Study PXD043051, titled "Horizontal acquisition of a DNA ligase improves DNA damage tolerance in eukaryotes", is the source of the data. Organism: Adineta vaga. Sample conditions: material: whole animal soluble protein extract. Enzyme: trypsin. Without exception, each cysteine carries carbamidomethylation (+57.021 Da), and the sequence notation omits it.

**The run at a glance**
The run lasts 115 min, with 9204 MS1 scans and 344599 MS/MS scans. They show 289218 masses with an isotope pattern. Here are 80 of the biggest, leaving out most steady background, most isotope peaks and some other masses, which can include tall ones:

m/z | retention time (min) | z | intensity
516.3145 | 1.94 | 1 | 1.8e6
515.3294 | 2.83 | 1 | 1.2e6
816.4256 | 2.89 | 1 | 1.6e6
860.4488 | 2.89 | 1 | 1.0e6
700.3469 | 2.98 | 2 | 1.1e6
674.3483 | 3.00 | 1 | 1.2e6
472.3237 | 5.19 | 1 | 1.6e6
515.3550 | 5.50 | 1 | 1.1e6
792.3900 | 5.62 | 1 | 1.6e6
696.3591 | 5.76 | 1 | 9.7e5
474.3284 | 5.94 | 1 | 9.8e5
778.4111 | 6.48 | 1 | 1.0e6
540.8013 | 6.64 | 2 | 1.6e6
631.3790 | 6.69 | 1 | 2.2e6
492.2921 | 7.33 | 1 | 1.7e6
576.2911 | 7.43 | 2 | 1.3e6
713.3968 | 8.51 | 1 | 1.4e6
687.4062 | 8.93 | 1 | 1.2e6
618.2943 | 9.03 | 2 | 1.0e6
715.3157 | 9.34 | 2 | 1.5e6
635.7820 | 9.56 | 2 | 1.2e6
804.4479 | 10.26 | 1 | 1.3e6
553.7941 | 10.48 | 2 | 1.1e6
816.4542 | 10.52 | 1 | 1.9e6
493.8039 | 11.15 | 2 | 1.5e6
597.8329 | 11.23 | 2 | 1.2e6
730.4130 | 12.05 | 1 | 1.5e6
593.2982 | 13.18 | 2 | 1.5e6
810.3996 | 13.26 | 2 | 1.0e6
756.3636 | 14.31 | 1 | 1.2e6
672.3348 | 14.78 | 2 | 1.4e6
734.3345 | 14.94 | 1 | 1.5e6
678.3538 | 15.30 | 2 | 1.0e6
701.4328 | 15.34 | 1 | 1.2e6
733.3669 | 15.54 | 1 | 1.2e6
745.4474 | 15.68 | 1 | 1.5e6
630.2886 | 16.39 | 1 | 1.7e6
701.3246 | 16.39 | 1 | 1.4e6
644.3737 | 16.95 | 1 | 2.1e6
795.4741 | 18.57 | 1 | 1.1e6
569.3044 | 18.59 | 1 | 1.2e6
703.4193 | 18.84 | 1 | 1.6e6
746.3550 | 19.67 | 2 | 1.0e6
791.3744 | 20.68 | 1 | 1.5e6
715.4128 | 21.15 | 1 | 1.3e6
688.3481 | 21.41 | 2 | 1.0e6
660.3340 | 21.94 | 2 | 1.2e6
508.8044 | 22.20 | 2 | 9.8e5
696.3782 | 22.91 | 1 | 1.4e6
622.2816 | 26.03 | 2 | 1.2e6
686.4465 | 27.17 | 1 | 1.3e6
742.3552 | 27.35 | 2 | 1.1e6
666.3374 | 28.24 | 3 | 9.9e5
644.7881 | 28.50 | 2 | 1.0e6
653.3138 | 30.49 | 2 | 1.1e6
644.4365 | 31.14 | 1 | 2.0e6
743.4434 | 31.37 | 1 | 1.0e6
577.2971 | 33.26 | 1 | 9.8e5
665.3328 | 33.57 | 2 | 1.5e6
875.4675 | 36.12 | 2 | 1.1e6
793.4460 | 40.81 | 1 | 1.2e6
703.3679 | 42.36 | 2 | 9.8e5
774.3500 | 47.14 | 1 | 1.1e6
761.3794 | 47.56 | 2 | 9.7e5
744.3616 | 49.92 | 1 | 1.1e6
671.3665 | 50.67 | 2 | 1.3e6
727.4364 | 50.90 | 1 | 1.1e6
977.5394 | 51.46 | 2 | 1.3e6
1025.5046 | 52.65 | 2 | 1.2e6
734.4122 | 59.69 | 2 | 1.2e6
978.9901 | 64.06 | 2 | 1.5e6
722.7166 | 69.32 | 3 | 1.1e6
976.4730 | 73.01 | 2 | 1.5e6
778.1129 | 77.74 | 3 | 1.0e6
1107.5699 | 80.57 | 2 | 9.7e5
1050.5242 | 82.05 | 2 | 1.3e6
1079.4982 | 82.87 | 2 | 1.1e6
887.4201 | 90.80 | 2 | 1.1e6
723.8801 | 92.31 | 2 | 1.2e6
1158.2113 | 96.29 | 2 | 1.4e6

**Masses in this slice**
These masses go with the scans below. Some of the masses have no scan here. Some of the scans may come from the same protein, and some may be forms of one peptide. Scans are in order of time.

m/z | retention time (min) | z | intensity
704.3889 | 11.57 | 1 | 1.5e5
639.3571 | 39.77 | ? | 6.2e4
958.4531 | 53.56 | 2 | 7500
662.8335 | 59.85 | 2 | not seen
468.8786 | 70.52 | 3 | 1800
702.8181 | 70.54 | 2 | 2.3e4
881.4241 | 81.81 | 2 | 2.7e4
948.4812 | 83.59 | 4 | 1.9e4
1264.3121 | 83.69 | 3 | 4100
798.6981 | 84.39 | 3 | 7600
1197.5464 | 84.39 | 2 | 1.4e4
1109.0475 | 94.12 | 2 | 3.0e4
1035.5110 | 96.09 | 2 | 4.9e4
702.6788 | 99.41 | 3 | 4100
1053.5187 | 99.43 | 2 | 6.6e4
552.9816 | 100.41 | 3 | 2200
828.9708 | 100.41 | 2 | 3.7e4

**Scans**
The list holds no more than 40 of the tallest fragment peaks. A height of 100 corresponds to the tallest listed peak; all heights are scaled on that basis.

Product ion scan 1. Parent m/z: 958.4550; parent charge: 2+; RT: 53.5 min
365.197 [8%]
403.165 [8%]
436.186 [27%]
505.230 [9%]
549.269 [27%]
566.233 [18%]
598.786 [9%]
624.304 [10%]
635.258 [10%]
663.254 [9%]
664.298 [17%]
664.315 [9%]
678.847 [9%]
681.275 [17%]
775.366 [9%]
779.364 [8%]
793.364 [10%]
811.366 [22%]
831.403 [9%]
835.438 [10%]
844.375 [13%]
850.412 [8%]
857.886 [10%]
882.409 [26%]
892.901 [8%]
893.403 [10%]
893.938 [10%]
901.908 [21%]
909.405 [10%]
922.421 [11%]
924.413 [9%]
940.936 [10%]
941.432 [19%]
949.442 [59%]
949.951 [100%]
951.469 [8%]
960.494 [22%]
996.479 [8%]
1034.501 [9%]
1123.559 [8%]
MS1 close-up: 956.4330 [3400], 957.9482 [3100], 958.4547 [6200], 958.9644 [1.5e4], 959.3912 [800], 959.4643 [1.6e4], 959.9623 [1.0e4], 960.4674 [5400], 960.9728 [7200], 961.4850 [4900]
Explained peaks:
int. HNL: 365.197
int. ICE: 403.165
y3+: 436.186
y4+: 549.269
b5+: 566.233
b6-NH3+: 663.254
y5+: 664.298
b7+: 793.364
y6+: 811.366
y7+: 882.409
y15++: 893.938
parent-H2O++: 949.442
parent-NH3++: 949.951
b9+: 1034.501
y9+: 1123.559
Interpretation: ENANHNLQLAFDICEK
Est. probability: 0.99

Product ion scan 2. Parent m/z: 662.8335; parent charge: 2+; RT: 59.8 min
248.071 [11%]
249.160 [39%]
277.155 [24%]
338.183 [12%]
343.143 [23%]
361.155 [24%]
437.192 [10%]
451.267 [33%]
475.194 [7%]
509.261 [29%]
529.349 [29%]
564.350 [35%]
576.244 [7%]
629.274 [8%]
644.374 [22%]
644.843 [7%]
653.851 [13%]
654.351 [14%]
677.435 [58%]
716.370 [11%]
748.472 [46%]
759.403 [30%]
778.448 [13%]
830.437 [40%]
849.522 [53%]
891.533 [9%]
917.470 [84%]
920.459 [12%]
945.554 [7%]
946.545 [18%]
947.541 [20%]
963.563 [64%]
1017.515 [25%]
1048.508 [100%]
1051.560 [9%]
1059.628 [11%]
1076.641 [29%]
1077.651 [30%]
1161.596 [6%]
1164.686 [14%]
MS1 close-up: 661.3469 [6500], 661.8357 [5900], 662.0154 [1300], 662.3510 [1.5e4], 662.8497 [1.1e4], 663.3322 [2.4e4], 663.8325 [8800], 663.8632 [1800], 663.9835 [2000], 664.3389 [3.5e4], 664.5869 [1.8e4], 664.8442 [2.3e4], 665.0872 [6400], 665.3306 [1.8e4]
Explained peaks:
a2+: 249.160
b2+: 277.155
y4+: 529.349
y5+: 644.374
y6+: 759.403
y7+: 830.437
y8+: 917.470
y9+: 1048.508
y10+: 1161.596
Interpretation: YIMSADDLLQR
Est. probability: 0.99

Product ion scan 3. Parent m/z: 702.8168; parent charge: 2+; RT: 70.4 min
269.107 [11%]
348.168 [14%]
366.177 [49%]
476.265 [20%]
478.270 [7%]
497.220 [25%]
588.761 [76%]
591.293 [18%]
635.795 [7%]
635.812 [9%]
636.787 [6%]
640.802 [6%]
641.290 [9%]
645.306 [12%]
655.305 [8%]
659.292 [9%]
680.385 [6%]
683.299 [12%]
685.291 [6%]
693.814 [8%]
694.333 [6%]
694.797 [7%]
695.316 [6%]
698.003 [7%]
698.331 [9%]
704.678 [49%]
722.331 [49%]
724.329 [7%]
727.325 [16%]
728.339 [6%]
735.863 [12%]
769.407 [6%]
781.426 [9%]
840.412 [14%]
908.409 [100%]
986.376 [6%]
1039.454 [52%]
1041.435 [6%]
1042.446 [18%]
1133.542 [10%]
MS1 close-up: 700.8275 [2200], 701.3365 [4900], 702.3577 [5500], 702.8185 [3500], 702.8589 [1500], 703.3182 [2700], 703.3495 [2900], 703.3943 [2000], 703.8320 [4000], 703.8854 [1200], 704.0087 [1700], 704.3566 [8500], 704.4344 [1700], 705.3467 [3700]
Explained peaks:
int. HM: 269.107
b3-H2O+: 348.168
b3+: 366.177
y4+: 476.265
b4+: 497.220
y9++: 588.761
y5+: 591.293
y10-NH3++: 636.787
y10++: 645.306
a5+: 655.305
b5+: 683.299
parent-H2O++: 693.814
y6+: 722.331
y7+: 908.409
y8+: 1039.454
Interpretation: DLHMWMDGMIR
Est. probability: 0.99

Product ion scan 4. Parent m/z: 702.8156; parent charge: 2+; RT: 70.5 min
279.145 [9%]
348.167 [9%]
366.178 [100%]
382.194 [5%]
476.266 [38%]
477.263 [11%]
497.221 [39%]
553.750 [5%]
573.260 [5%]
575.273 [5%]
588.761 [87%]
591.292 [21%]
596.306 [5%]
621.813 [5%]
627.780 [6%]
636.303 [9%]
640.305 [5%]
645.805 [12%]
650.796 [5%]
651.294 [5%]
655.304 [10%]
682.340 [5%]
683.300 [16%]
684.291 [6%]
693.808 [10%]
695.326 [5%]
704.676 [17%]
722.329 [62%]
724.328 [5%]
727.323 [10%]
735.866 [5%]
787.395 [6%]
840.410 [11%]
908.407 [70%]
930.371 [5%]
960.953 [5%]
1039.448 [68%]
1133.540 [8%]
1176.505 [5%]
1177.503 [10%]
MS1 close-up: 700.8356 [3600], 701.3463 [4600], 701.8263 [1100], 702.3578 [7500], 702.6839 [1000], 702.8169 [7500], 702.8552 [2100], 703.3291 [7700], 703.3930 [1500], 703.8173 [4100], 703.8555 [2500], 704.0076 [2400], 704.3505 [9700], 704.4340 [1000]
The same precursor as scan 3 and at about the same time. The peaks in common include scan 3's b4+, b5+, y4+, y5+, y6+, y7+, y8+ and y9++.
Explained peaks:
b3-H2O+: 348.167
b3+: 366.178
int. LHM: 382.194
y4+: 476.266
b4+: 497.221
y9++: 588.761
y5+: 591.292
y10-H2O++: 636.303
a5+: 655.304
b5+: 683.300
parent-H2O++: 693.808
y6+: 722.329
y7+: 908.407
y8+: 1039.448
y9+: 1176.505
Interpretation: DLHMWMDGMIR
Est. probability: 0.99

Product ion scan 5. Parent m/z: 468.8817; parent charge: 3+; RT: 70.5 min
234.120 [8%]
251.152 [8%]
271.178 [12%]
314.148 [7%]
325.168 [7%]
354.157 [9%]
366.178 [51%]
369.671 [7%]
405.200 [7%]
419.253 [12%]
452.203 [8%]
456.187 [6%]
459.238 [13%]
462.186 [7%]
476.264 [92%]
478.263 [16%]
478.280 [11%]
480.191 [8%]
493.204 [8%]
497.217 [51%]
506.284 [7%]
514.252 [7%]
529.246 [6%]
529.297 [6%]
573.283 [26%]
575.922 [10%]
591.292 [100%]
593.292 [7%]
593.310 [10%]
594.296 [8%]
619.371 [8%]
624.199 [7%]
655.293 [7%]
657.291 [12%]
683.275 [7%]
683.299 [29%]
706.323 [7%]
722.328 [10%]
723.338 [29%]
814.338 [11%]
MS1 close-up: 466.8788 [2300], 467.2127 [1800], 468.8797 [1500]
The same neutral mass as scan 3, in a different charge state and at about the same time. Recurring here: that scan's b3+, b4+, b5+, y4+, y5+ and y6+.
Explained peaks:
int. LH: 251.152
y2-NH3+: 271.178
b3+: 366.178
b7-H2O++: 456.187
y4-NH3+: 459.238
y4+: 476.264
b4+: 497.217
y5-H2O+: 573.283
y5+: 591.292
b5+: 683.299
y6+: 722.328
b6+: 814.338
Interpretation: DLHMWMDGMIR
Est. probability: 0.99

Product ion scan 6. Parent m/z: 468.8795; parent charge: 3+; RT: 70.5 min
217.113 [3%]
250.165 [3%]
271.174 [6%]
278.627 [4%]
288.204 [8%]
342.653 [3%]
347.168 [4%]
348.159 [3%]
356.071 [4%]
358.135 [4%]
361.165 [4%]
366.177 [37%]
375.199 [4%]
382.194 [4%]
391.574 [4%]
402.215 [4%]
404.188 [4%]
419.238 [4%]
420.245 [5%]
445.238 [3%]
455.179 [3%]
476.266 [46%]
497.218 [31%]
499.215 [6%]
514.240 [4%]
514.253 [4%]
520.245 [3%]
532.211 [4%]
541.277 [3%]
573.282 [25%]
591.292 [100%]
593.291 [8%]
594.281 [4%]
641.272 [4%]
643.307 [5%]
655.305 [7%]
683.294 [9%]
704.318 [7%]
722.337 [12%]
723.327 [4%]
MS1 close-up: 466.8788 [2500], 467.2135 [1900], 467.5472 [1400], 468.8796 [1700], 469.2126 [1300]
Same neutral mass as scan 4, in a different charge state and at about the same time. Shared peaks include scan 4's b3+, b4+, b5+, y4+, y5+ and y6+.
Explained peaks:
y2-NH3+: 271.174
y2+: 288.204
b3+: 366.177
y3-NH3+: 402.215
y3+: 419.238
y4+: 476.266
b4+: 497.218
y5-H2O+: 573.282
y5+: 591.292
a5+: 655.305
b5+: 683.294
y6-H2O+: 704.318
y6+: 722.337
Interpretation: DLHMWMDGMIR
Est. probability: 0.99

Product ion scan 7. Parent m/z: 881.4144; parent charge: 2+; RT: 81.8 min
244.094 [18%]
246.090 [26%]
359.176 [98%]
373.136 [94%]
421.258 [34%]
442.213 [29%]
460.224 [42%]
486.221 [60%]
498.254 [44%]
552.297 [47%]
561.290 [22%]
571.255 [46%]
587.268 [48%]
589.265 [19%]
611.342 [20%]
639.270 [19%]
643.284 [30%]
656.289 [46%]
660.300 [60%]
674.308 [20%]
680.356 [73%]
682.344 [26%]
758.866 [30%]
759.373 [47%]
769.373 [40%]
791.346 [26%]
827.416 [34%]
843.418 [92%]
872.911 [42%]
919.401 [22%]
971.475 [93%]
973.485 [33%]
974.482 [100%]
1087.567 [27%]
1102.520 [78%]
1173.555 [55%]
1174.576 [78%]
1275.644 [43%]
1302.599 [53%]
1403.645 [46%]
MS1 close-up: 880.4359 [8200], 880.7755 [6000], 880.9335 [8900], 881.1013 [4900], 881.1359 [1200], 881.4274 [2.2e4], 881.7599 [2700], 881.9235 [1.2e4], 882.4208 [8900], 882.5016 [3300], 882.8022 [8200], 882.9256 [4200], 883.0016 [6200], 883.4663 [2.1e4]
Explained peaks:
b2+: 246.090
b3+: 359.176
y3+: 421.258
b4-H2O+: 442.213
b4+: 460.224
b5-H2O+: 571.255
b5+: 589.265
b6-NH3+: 643.284
b6+: 660.300
y12++: 758.866
y12++ 13C: 759.373
b7+: 791.346
y6+: 843.418
parent-NH3++: 872.911
b8+: 919.401
y7+: 971.475
y8+: 1102.520
y9+: 1173.555
y10+: 1302.599
y11+: 1403.645
Interpretation: NMLTEAMQFQM[Oxidation]FVR
Est. probability: 0.98

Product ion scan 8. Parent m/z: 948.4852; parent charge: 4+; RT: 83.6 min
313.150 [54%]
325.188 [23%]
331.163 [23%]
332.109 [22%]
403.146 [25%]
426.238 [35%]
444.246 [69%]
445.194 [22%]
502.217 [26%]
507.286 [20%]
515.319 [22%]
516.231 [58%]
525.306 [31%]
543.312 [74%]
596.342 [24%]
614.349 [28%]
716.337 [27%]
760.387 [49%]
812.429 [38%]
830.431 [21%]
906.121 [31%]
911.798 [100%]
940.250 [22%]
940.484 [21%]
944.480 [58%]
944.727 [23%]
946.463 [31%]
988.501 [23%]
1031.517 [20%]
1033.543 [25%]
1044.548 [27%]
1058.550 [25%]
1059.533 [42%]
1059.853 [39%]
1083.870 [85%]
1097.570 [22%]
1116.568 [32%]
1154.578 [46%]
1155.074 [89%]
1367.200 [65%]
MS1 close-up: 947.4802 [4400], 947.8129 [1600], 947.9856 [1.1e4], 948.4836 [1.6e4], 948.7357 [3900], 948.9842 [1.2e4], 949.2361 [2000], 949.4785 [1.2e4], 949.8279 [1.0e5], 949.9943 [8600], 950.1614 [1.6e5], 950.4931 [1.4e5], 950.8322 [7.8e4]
Explained peaks:
b3-H2O+: 313.150
int. IPN: 325.188
b3+: 331.163
int. SED: 332.109
int. ASED: 403.146
b4-H2O+: 426.238
b4+: 444.246
int. SEDI: 445.194
a5+: 515.319
b5-H2O+: 525.306
b5+: 543.312
b6-H2O+: 596.342
b6+: 614.349
y13++: 812.429
b8+: 830.431
y23+++: 911.798
y16-H2O++: 988.501
b10+: 1058.550
y27+++: 1059.853
y18++: 1097.570
y29+++: 1116.568
y19++: 1154.578
y19++ 13C: 1155.074
y23++: 1367.200
Interpretation: TQTLVASEDIPNTLNEAEQLLNQHQTIKEEIDR
Est. probability: 0.90

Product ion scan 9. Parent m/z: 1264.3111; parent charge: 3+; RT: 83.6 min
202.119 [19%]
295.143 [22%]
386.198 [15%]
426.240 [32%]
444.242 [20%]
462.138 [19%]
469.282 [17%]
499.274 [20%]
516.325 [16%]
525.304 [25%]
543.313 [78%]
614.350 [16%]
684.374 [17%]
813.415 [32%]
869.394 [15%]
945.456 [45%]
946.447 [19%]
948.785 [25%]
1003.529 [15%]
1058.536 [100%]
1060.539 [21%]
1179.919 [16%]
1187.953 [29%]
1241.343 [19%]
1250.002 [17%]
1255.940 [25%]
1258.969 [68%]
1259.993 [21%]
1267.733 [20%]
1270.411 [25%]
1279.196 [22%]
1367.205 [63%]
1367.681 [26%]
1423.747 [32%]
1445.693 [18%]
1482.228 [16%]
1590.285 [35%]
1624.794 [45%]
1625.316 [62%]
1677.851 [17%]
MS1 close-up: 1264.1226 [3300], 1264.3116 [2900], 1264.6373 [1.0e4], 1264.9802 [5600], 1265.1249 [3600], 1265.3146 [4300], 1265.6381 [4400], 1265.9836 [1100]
Same neutral mass as scan 8, at another charge and at about the same time. Recurring here: scan 8's b4+, b5+, b6+, b10+ and y23++.
Explained peaks:
y3++: 202.119
y3-NH3+: 386.198
b4-H2O+: 426.240
b4+: 444.242
b5-H2O+: 525.304
b5+: 543.313
b6+: 614.350
b8-NH3+: 813.415
b9+: 945.456
y8+: 1003.529
b10+: 1058.536
y23++: 1367.205
y24++: 1423.747
y28++: 1624.794
Interpretation: TQTLVASEDIPNTLNEAEQLLNQHQTIKEEIDR
Est. probability: 0.60

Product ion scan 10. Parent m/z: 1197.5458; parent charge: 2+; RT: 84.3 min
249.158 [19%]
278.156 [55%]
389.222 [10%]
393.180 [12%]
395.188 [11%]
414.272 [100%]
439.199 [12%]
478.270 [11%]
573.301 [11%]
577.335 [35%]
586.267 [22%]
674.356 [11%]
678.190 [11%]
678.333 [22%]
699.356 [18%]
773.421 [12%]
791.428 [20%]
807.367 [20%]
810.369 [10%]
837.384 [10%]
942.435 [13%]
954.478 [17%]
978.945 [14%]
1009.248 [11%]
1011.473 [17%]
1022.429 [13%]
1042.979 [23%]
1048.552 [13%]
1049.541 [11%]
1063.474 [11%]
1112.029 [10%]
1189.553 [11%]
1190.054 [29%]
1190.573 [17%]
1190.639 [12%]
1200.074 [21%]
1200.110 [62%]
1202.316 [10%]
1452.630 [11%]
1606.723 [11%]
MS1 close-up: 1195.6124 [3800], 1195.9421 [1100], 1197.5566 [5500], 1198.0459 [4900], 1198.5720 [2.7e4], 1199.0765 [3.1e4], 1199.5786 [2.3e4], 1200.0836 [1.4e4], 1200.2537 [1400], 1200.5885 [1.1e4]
Explained peaks:
y2+: 278.156
y3+: 393.180
b3+: 439.199
b4+: 586.267
y5+: 678.333
b5+: 699.356
y6+: 807.367
b6-NH3+: 810.369
b7+: 942.435
y8+: 1048.552
y11+: 1452.630
Interpretation: YFQFIQDCEDLKEWVDMK
Est. probability: 0.99

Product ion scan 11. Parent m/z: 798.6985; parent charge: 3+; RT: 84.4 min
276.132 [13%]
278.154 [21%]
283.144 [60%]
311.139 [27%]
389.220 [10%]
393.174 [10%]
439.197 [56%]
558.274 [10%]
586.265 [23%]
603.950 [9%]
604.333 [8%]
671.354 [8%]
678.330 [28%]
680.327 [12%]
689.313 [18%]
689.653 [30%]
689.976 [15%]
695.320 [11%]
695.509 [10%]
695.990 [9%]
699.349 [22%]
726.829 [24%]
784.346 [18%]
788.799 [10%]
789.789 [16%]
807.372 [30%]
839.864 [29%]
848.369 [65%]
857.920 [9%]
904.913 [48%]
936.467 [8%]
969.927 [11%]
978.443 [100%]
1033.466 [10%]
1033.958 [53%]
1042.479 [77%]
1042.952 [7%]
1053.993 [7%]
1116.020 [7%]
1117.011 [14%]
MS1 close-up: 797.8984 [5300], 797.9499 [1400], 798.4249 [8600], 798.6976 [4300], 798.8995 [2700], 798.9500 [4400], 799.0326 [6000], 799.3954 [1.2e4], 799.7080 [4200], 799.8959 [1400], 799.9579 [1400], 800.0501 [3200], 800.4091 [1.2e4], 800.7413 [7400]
The same neutral mass as scan 10, in a different charge state and at about the same time. Shared peaks include scan 10's b3+, b4+, b5+, y2+, y5+ and y6+.
Explained peaks:
int. FQ: 276.132
y2+: 278.154
a2+: 283.144
b2+: 311.139
int. QFI: 389.220
b3+: 439.197
a4+: 558.274
b4+: 586.265
a5+: 671.354
y5+: 678.330
y16+++: 695.320
b5+: 699.349
y11++: 726.829
y12++: 784.346
y6+: 807.372
y13-NH3++: 839.864
y13++: 848.369
y14++: 904.913
y15-NH3++: 969.927
y15++: 978.443
y16-H2O++: 1033.466
y16-NH3++: 1033.958
y16++: 1042.479
y17++: 1116.020
Interpretation: YFQFIQDCEDLKEWVDMK
Est. probability: 0.99

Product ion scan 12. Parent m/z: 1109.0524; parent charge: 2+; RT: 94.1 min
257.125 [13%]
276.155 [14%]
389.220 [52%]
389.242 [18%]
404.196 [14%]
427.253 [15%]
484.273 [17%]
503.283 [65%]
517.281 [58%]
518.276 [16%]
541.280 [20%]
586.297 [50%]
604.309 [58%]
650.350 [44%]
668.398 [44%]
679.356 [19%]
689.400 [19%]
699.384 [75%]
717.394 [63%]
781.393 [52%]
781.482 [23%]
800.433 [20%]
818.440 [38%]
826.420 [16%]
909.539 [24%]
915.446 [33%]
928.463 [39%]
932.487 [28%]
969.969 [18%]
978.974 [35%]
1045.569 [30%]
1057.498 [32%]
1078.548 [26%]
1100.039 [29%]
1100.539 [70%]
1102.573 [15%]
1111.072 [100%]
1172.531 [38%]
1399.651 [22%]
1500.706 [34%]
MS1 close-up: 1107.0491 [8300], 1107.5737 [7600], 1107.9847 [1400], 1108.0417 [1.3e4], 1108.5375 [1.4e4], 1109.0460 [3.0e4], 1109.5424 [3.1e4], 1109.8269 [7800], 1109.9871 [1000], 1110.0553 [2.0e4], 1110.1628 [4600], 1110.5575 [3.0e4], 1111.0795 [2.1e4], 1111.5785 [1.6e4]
Explained peaks:
int. QQ: 257.125
y2+: 276.155
b3+: 389.220
y3+: 389.242
int. FQQ: 404.196
y4+: 503.283
b4+: 517.281
b5-H2O+: 586.297
b5+: 604.309
y5+: 650.350
a6+: 689.400
b6-H2O+: 699.384
b6+: 717.394
y6+: 781.393
b7-H2O+: 800.433
b7+: 818.440
y7+: 928.463
b8+: 932.487
y16-H2O++: 969.969
y16++: 978.974
b9+: 1045.569
y8+: 1057.498
parent-H2O++: 1100.039
parent-NH3++: 1100.539
y9+: 1172.531
y11+: 1399.651
y12+: 1500.706
Interpretation: LFQQSITNLDEFMFNIEK
Est. probability: 0.99

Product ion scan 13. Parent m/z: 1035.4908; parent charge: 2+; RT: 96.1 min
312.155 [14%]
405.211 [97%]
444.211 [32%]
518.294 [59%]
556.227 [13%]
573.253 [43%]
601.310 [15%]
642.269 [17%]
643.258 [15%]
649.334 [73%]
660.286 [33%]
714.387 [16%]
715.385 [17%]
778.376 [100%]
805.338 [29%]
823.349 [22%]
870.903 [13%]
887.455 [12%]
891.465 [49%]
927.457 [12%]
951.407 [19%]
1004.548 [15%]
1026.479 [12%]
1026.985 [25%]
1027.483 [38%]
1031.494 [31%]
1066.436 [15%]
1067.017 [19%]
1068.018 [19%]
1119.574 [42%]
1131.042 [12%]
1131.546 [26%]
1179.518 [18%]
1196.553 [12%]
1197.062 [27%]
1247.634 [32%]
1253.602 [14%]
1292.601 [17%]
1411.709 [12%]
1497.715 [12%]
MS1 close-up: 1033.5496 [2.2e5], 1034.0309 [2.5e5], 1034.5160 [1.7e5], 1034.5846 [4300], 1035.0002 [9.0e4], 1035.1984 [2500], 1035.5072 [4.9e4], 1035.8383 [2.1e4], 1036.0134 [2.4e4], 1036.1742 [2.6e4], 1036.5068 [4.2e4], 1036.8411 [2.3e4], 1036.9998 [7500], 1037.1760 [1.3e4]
Explained peaks:
b3-H2O+: 312.155
y3+: 405.211
b4+: 444.211
y4+: 518.294
b5-NH3+: 556.227
b5+: 573.253
b6-H2O+: 642.269
b6-NH3+: 643.258
y5+: 649.334
b6+: 660.286
y6+: 778.376
b7-H2O+: 805.338
b7+: 823.349
y14++: 870.903
y7+: 891.465
y15++: 927.457
b8+: 951.407
y8+: 1004.548
parent-H2O++: 1026.479
parent-NH3++: 1026.985
parent-NH3++ 13C: 1027.483
b9+: 1066.436
y9+: 1119.574
b10+: 1179.518
y10+: 1247.634
b11+: 1292.601
Interpretation: DTLNESYQDLLEMIETR
Est. probability: 0.99

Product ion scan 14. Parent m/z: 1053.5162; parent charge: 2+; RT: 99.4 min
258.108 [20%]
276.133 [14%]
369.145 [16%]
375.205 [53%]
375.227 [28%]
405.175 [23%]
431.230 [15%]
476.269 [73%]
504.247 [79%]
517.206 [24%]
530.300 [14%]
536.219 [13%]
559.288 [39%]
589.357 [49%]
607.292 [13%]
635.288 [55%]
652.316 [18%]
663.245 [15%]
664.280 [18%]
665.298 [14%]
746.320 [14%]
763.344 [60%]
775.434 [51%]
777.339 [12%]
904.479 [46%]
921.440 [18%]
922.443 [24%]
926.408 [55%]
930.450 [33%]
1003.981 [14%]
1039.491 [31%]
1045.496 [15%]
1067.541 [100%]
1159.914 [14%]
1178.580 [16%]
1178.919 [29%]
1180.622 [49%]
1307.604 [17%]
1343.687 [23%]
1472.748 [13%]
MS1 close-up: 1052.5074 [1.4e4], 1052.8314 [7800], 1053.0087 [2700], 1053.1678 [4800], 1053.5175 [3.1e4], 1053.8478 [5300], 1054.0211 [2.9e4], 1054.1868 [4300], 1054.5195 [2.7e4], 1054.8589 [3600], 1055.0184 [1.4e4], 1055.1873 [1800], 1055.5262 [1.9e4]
Explained peaks:
int. QE: 258.108
int. FQ: 276.133
b3+: 375.205
y3+: 375.227
int. FQE: 405.175
y4+: 476.269
b4+: 504.247
int. QEMQ: 517.206
int. FQEM: 536.219
y5+: 589.357
a5+: 607.292
b5+: 635.288
b6-NH3+: 746.320
b6+: 763.344
y6+: 775.434
y7+: 904.479
y14-H2O++: 921.440
b7+: 926.408
y14++: 930.450
y15++: 1003.981
b8+: 1039.491
y8+: 1067.541
y9+: 1180.622
y10+: 1343.687
Interpretation: VFQEMQYIYEWITDLK
Est. probability: 0.99

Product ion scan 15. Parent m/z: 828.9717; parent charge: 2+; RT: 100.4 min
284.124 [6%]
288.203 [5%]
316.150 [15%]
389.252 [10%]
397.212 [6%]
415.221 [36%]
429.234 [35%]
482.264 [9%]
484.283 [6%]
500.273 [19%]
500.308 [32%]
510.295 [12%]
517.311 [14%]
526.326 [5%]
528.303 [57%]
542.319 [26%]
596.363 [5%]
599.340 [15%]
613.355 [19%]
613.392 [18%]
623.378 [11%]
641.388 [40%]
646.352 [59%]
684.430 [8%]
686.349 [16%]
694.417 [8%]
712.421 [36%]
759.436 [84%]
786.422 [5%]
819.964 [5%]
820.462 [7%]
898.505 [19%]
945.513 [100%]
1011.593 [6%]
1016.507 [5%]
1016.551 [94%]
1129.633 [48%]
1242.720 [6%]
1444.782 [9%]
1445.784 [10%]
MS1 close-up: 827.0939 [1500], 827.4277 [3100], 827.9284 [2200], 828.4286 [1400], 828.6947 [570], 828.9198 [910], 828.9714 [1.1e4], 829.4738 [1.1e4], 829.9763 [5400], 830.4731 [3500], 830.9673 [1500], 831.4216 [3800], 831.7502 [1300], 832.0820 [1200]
Explained peaks:
y2+: 288.203
int. SDL: 316.150
y3+: 389.252
b4-H2O+: 397.212
b4+: 415.221
int. SDLL: 429.234
a5+: 500.308
b5-H2O+: 510.295
y4+: 517.311
b5+: 528.303
y10-NH3++: 613.355
a6+: 613.392
b6-H2O+: 623.378
b6+: 641.388
y5+: 646.352
a7+: 684.430
b7-H2O+: 694.417
b7+: 712.421
y6+: 759.436
parent-H2O++: 819.964
parent-NH3++: 820.462
b8+: 898.505
y7+: 945.513
b9+: 1011.593
y8+: 1016.551
y9+: 1129.633
y10+: 1242.720
y12+: 1444.782
y12+ 13C: 1445.784
Interpretation: LVSDLLAWIEQTIR
Est. probability: 0.99

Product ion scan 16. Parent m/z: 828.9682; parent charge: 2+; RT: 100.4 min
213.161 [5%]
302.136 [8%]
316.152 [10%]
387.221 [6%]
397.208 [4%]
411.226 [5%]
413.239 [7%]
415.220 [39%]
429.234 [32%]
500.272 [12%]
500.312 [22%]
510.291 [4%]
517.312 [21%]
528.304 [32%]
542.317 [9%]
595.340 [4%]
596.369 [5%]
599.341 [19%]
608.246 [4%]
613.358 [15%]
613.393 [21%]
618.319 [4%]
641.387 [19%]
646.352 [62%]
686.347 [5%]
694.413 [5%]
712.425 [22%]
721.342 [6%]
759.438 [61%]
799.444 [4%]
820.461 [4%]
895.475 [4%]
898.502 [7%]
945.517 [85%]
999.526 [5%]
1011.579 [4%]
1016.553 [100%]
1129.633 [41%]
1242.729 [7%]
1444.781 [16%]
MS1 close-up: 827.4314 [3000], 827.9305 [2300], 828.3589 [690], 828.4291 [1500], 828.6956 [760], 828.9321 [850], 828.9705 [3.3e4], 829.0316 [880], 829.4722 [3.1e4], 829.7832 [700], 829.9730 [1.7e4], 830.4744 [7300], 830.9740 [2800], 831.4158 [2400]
Same precursor as scan 15 and at about the same time. Shared peaks include scan 15's y4+, y5+, y6+, y7+, y8+, y9+, y10+ and y12+.
Explained peaks:
b2+: 213.161
int. VSD: 302.136
int. SDL: 316.152
a4+: 387.221
b4-H2O+: 397.208
int. DLLA: 413.239
b4+: 415.220
int. SDLL: 429.234
y8-NH3++: 500.272
a5+: 500.312
b5-H2O+: 510.291
y4+: 517.312
b5+: 528.304
a6+: 613.393
b6+: 641.387
y5+: 646.352
b7-H2O+: 694.413
b7+: 712.425
y6+: 759.438
parent-NH3++: 820.461
b8+: 898.502
y7+: 945.517
y8-NH3+: 999.526
y8+: 1016.553
y9+: 1129.633
y10+: 1242.729
y12+: 1444.781
Interpretation: LVSDLLAWIEQTIR
Est. probability: 0.99

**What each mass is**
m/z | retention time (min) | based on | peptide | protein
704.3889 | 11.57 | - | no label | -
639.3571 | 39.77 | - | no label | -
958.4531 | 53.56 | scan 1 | ENANHNLQLAFDICEK | a variant or close relative of Spectrin beta chain (A0A814U5V8)
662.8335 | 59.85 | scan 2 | YIMSADDLLQR | a variant or close relative of Spectrin beta chain (A0A814U5V8)
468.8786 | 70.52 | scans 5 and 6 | DLHMWMDGMIR | a variant or close relative of Spectrin beta chain (A0A814U5V8)
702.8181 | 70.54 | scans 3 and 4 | DLHMWMDGMIR | a variant or close relative of Spectrin beta chain (A0A814U5V8)
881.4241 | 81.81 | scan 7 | NMLTEAMQFQM[Oxidation]FVR | a variant or close relative of Spectrin beta chain (A0A814U5V8)
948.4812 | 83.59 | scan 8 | TQTLVASEDIPNTLNEAEQLLNQHQTIKEEIDR | a variant or close relative of Spectrin beta chain (A0A814U5V8)
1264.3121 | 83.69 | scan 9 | TQTLVASEDIPNTLNEAEQLLNQHQTIKEEIDR (uncertain) | a variant or close relative of Spectrin beta chain (A0A814U5V8), if the peptide is right
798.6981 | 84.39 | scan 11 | YFQFIQDCEDLKEWVDMK | a variant or close relative of Spectrin beta chain (A0A814U5V8)
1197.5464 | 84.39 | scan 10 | YFQFIQDCEDLKEWVDMK | a variant or close relative of Spectrin beta chain (A0A814U5V8)
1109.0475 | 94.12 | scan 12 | LFQQSITNLDEFMFNIEK | a variant or close relative of Spectrin beta chain (A0A814U5V8)
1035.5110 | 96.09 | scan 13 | DTLNESYQDLLEMIETR | a variant or close relative of Spectrin beta chain (A0A814U5V8)
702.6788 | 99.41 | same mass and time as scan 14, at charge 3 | VFQEMQYIYEWITDLK | a variant or close relative of Spectrin beta chain (A0A814U5V8)
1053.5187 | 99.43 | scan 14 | VFQEMQYIYEWITDLK | a variant or close relative of Spectrin beta chain (A0A814U5V8)
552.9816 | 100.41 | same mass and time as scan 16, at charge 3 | LVSDLLAWIEQTIR | a variant or close relative of Spectrin beta chain (A0A814U5V8)
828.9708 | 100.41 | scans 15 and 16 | LVSDLLAWIEQTIR | a variant or close relative of Spectrin beta chain (A0A814U5V8)

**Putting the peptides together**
- Scans 1, 2, 3, 4, 5, 6, 7, 8, 10, 11, 12, 13, 14, 15 and 16: 10 peptides of Spectrin beta chain (EDS130_LOCUS23648, A0A814U5V8, Adineta ricciae) or of its close relatives. Scan 9 may belong here too.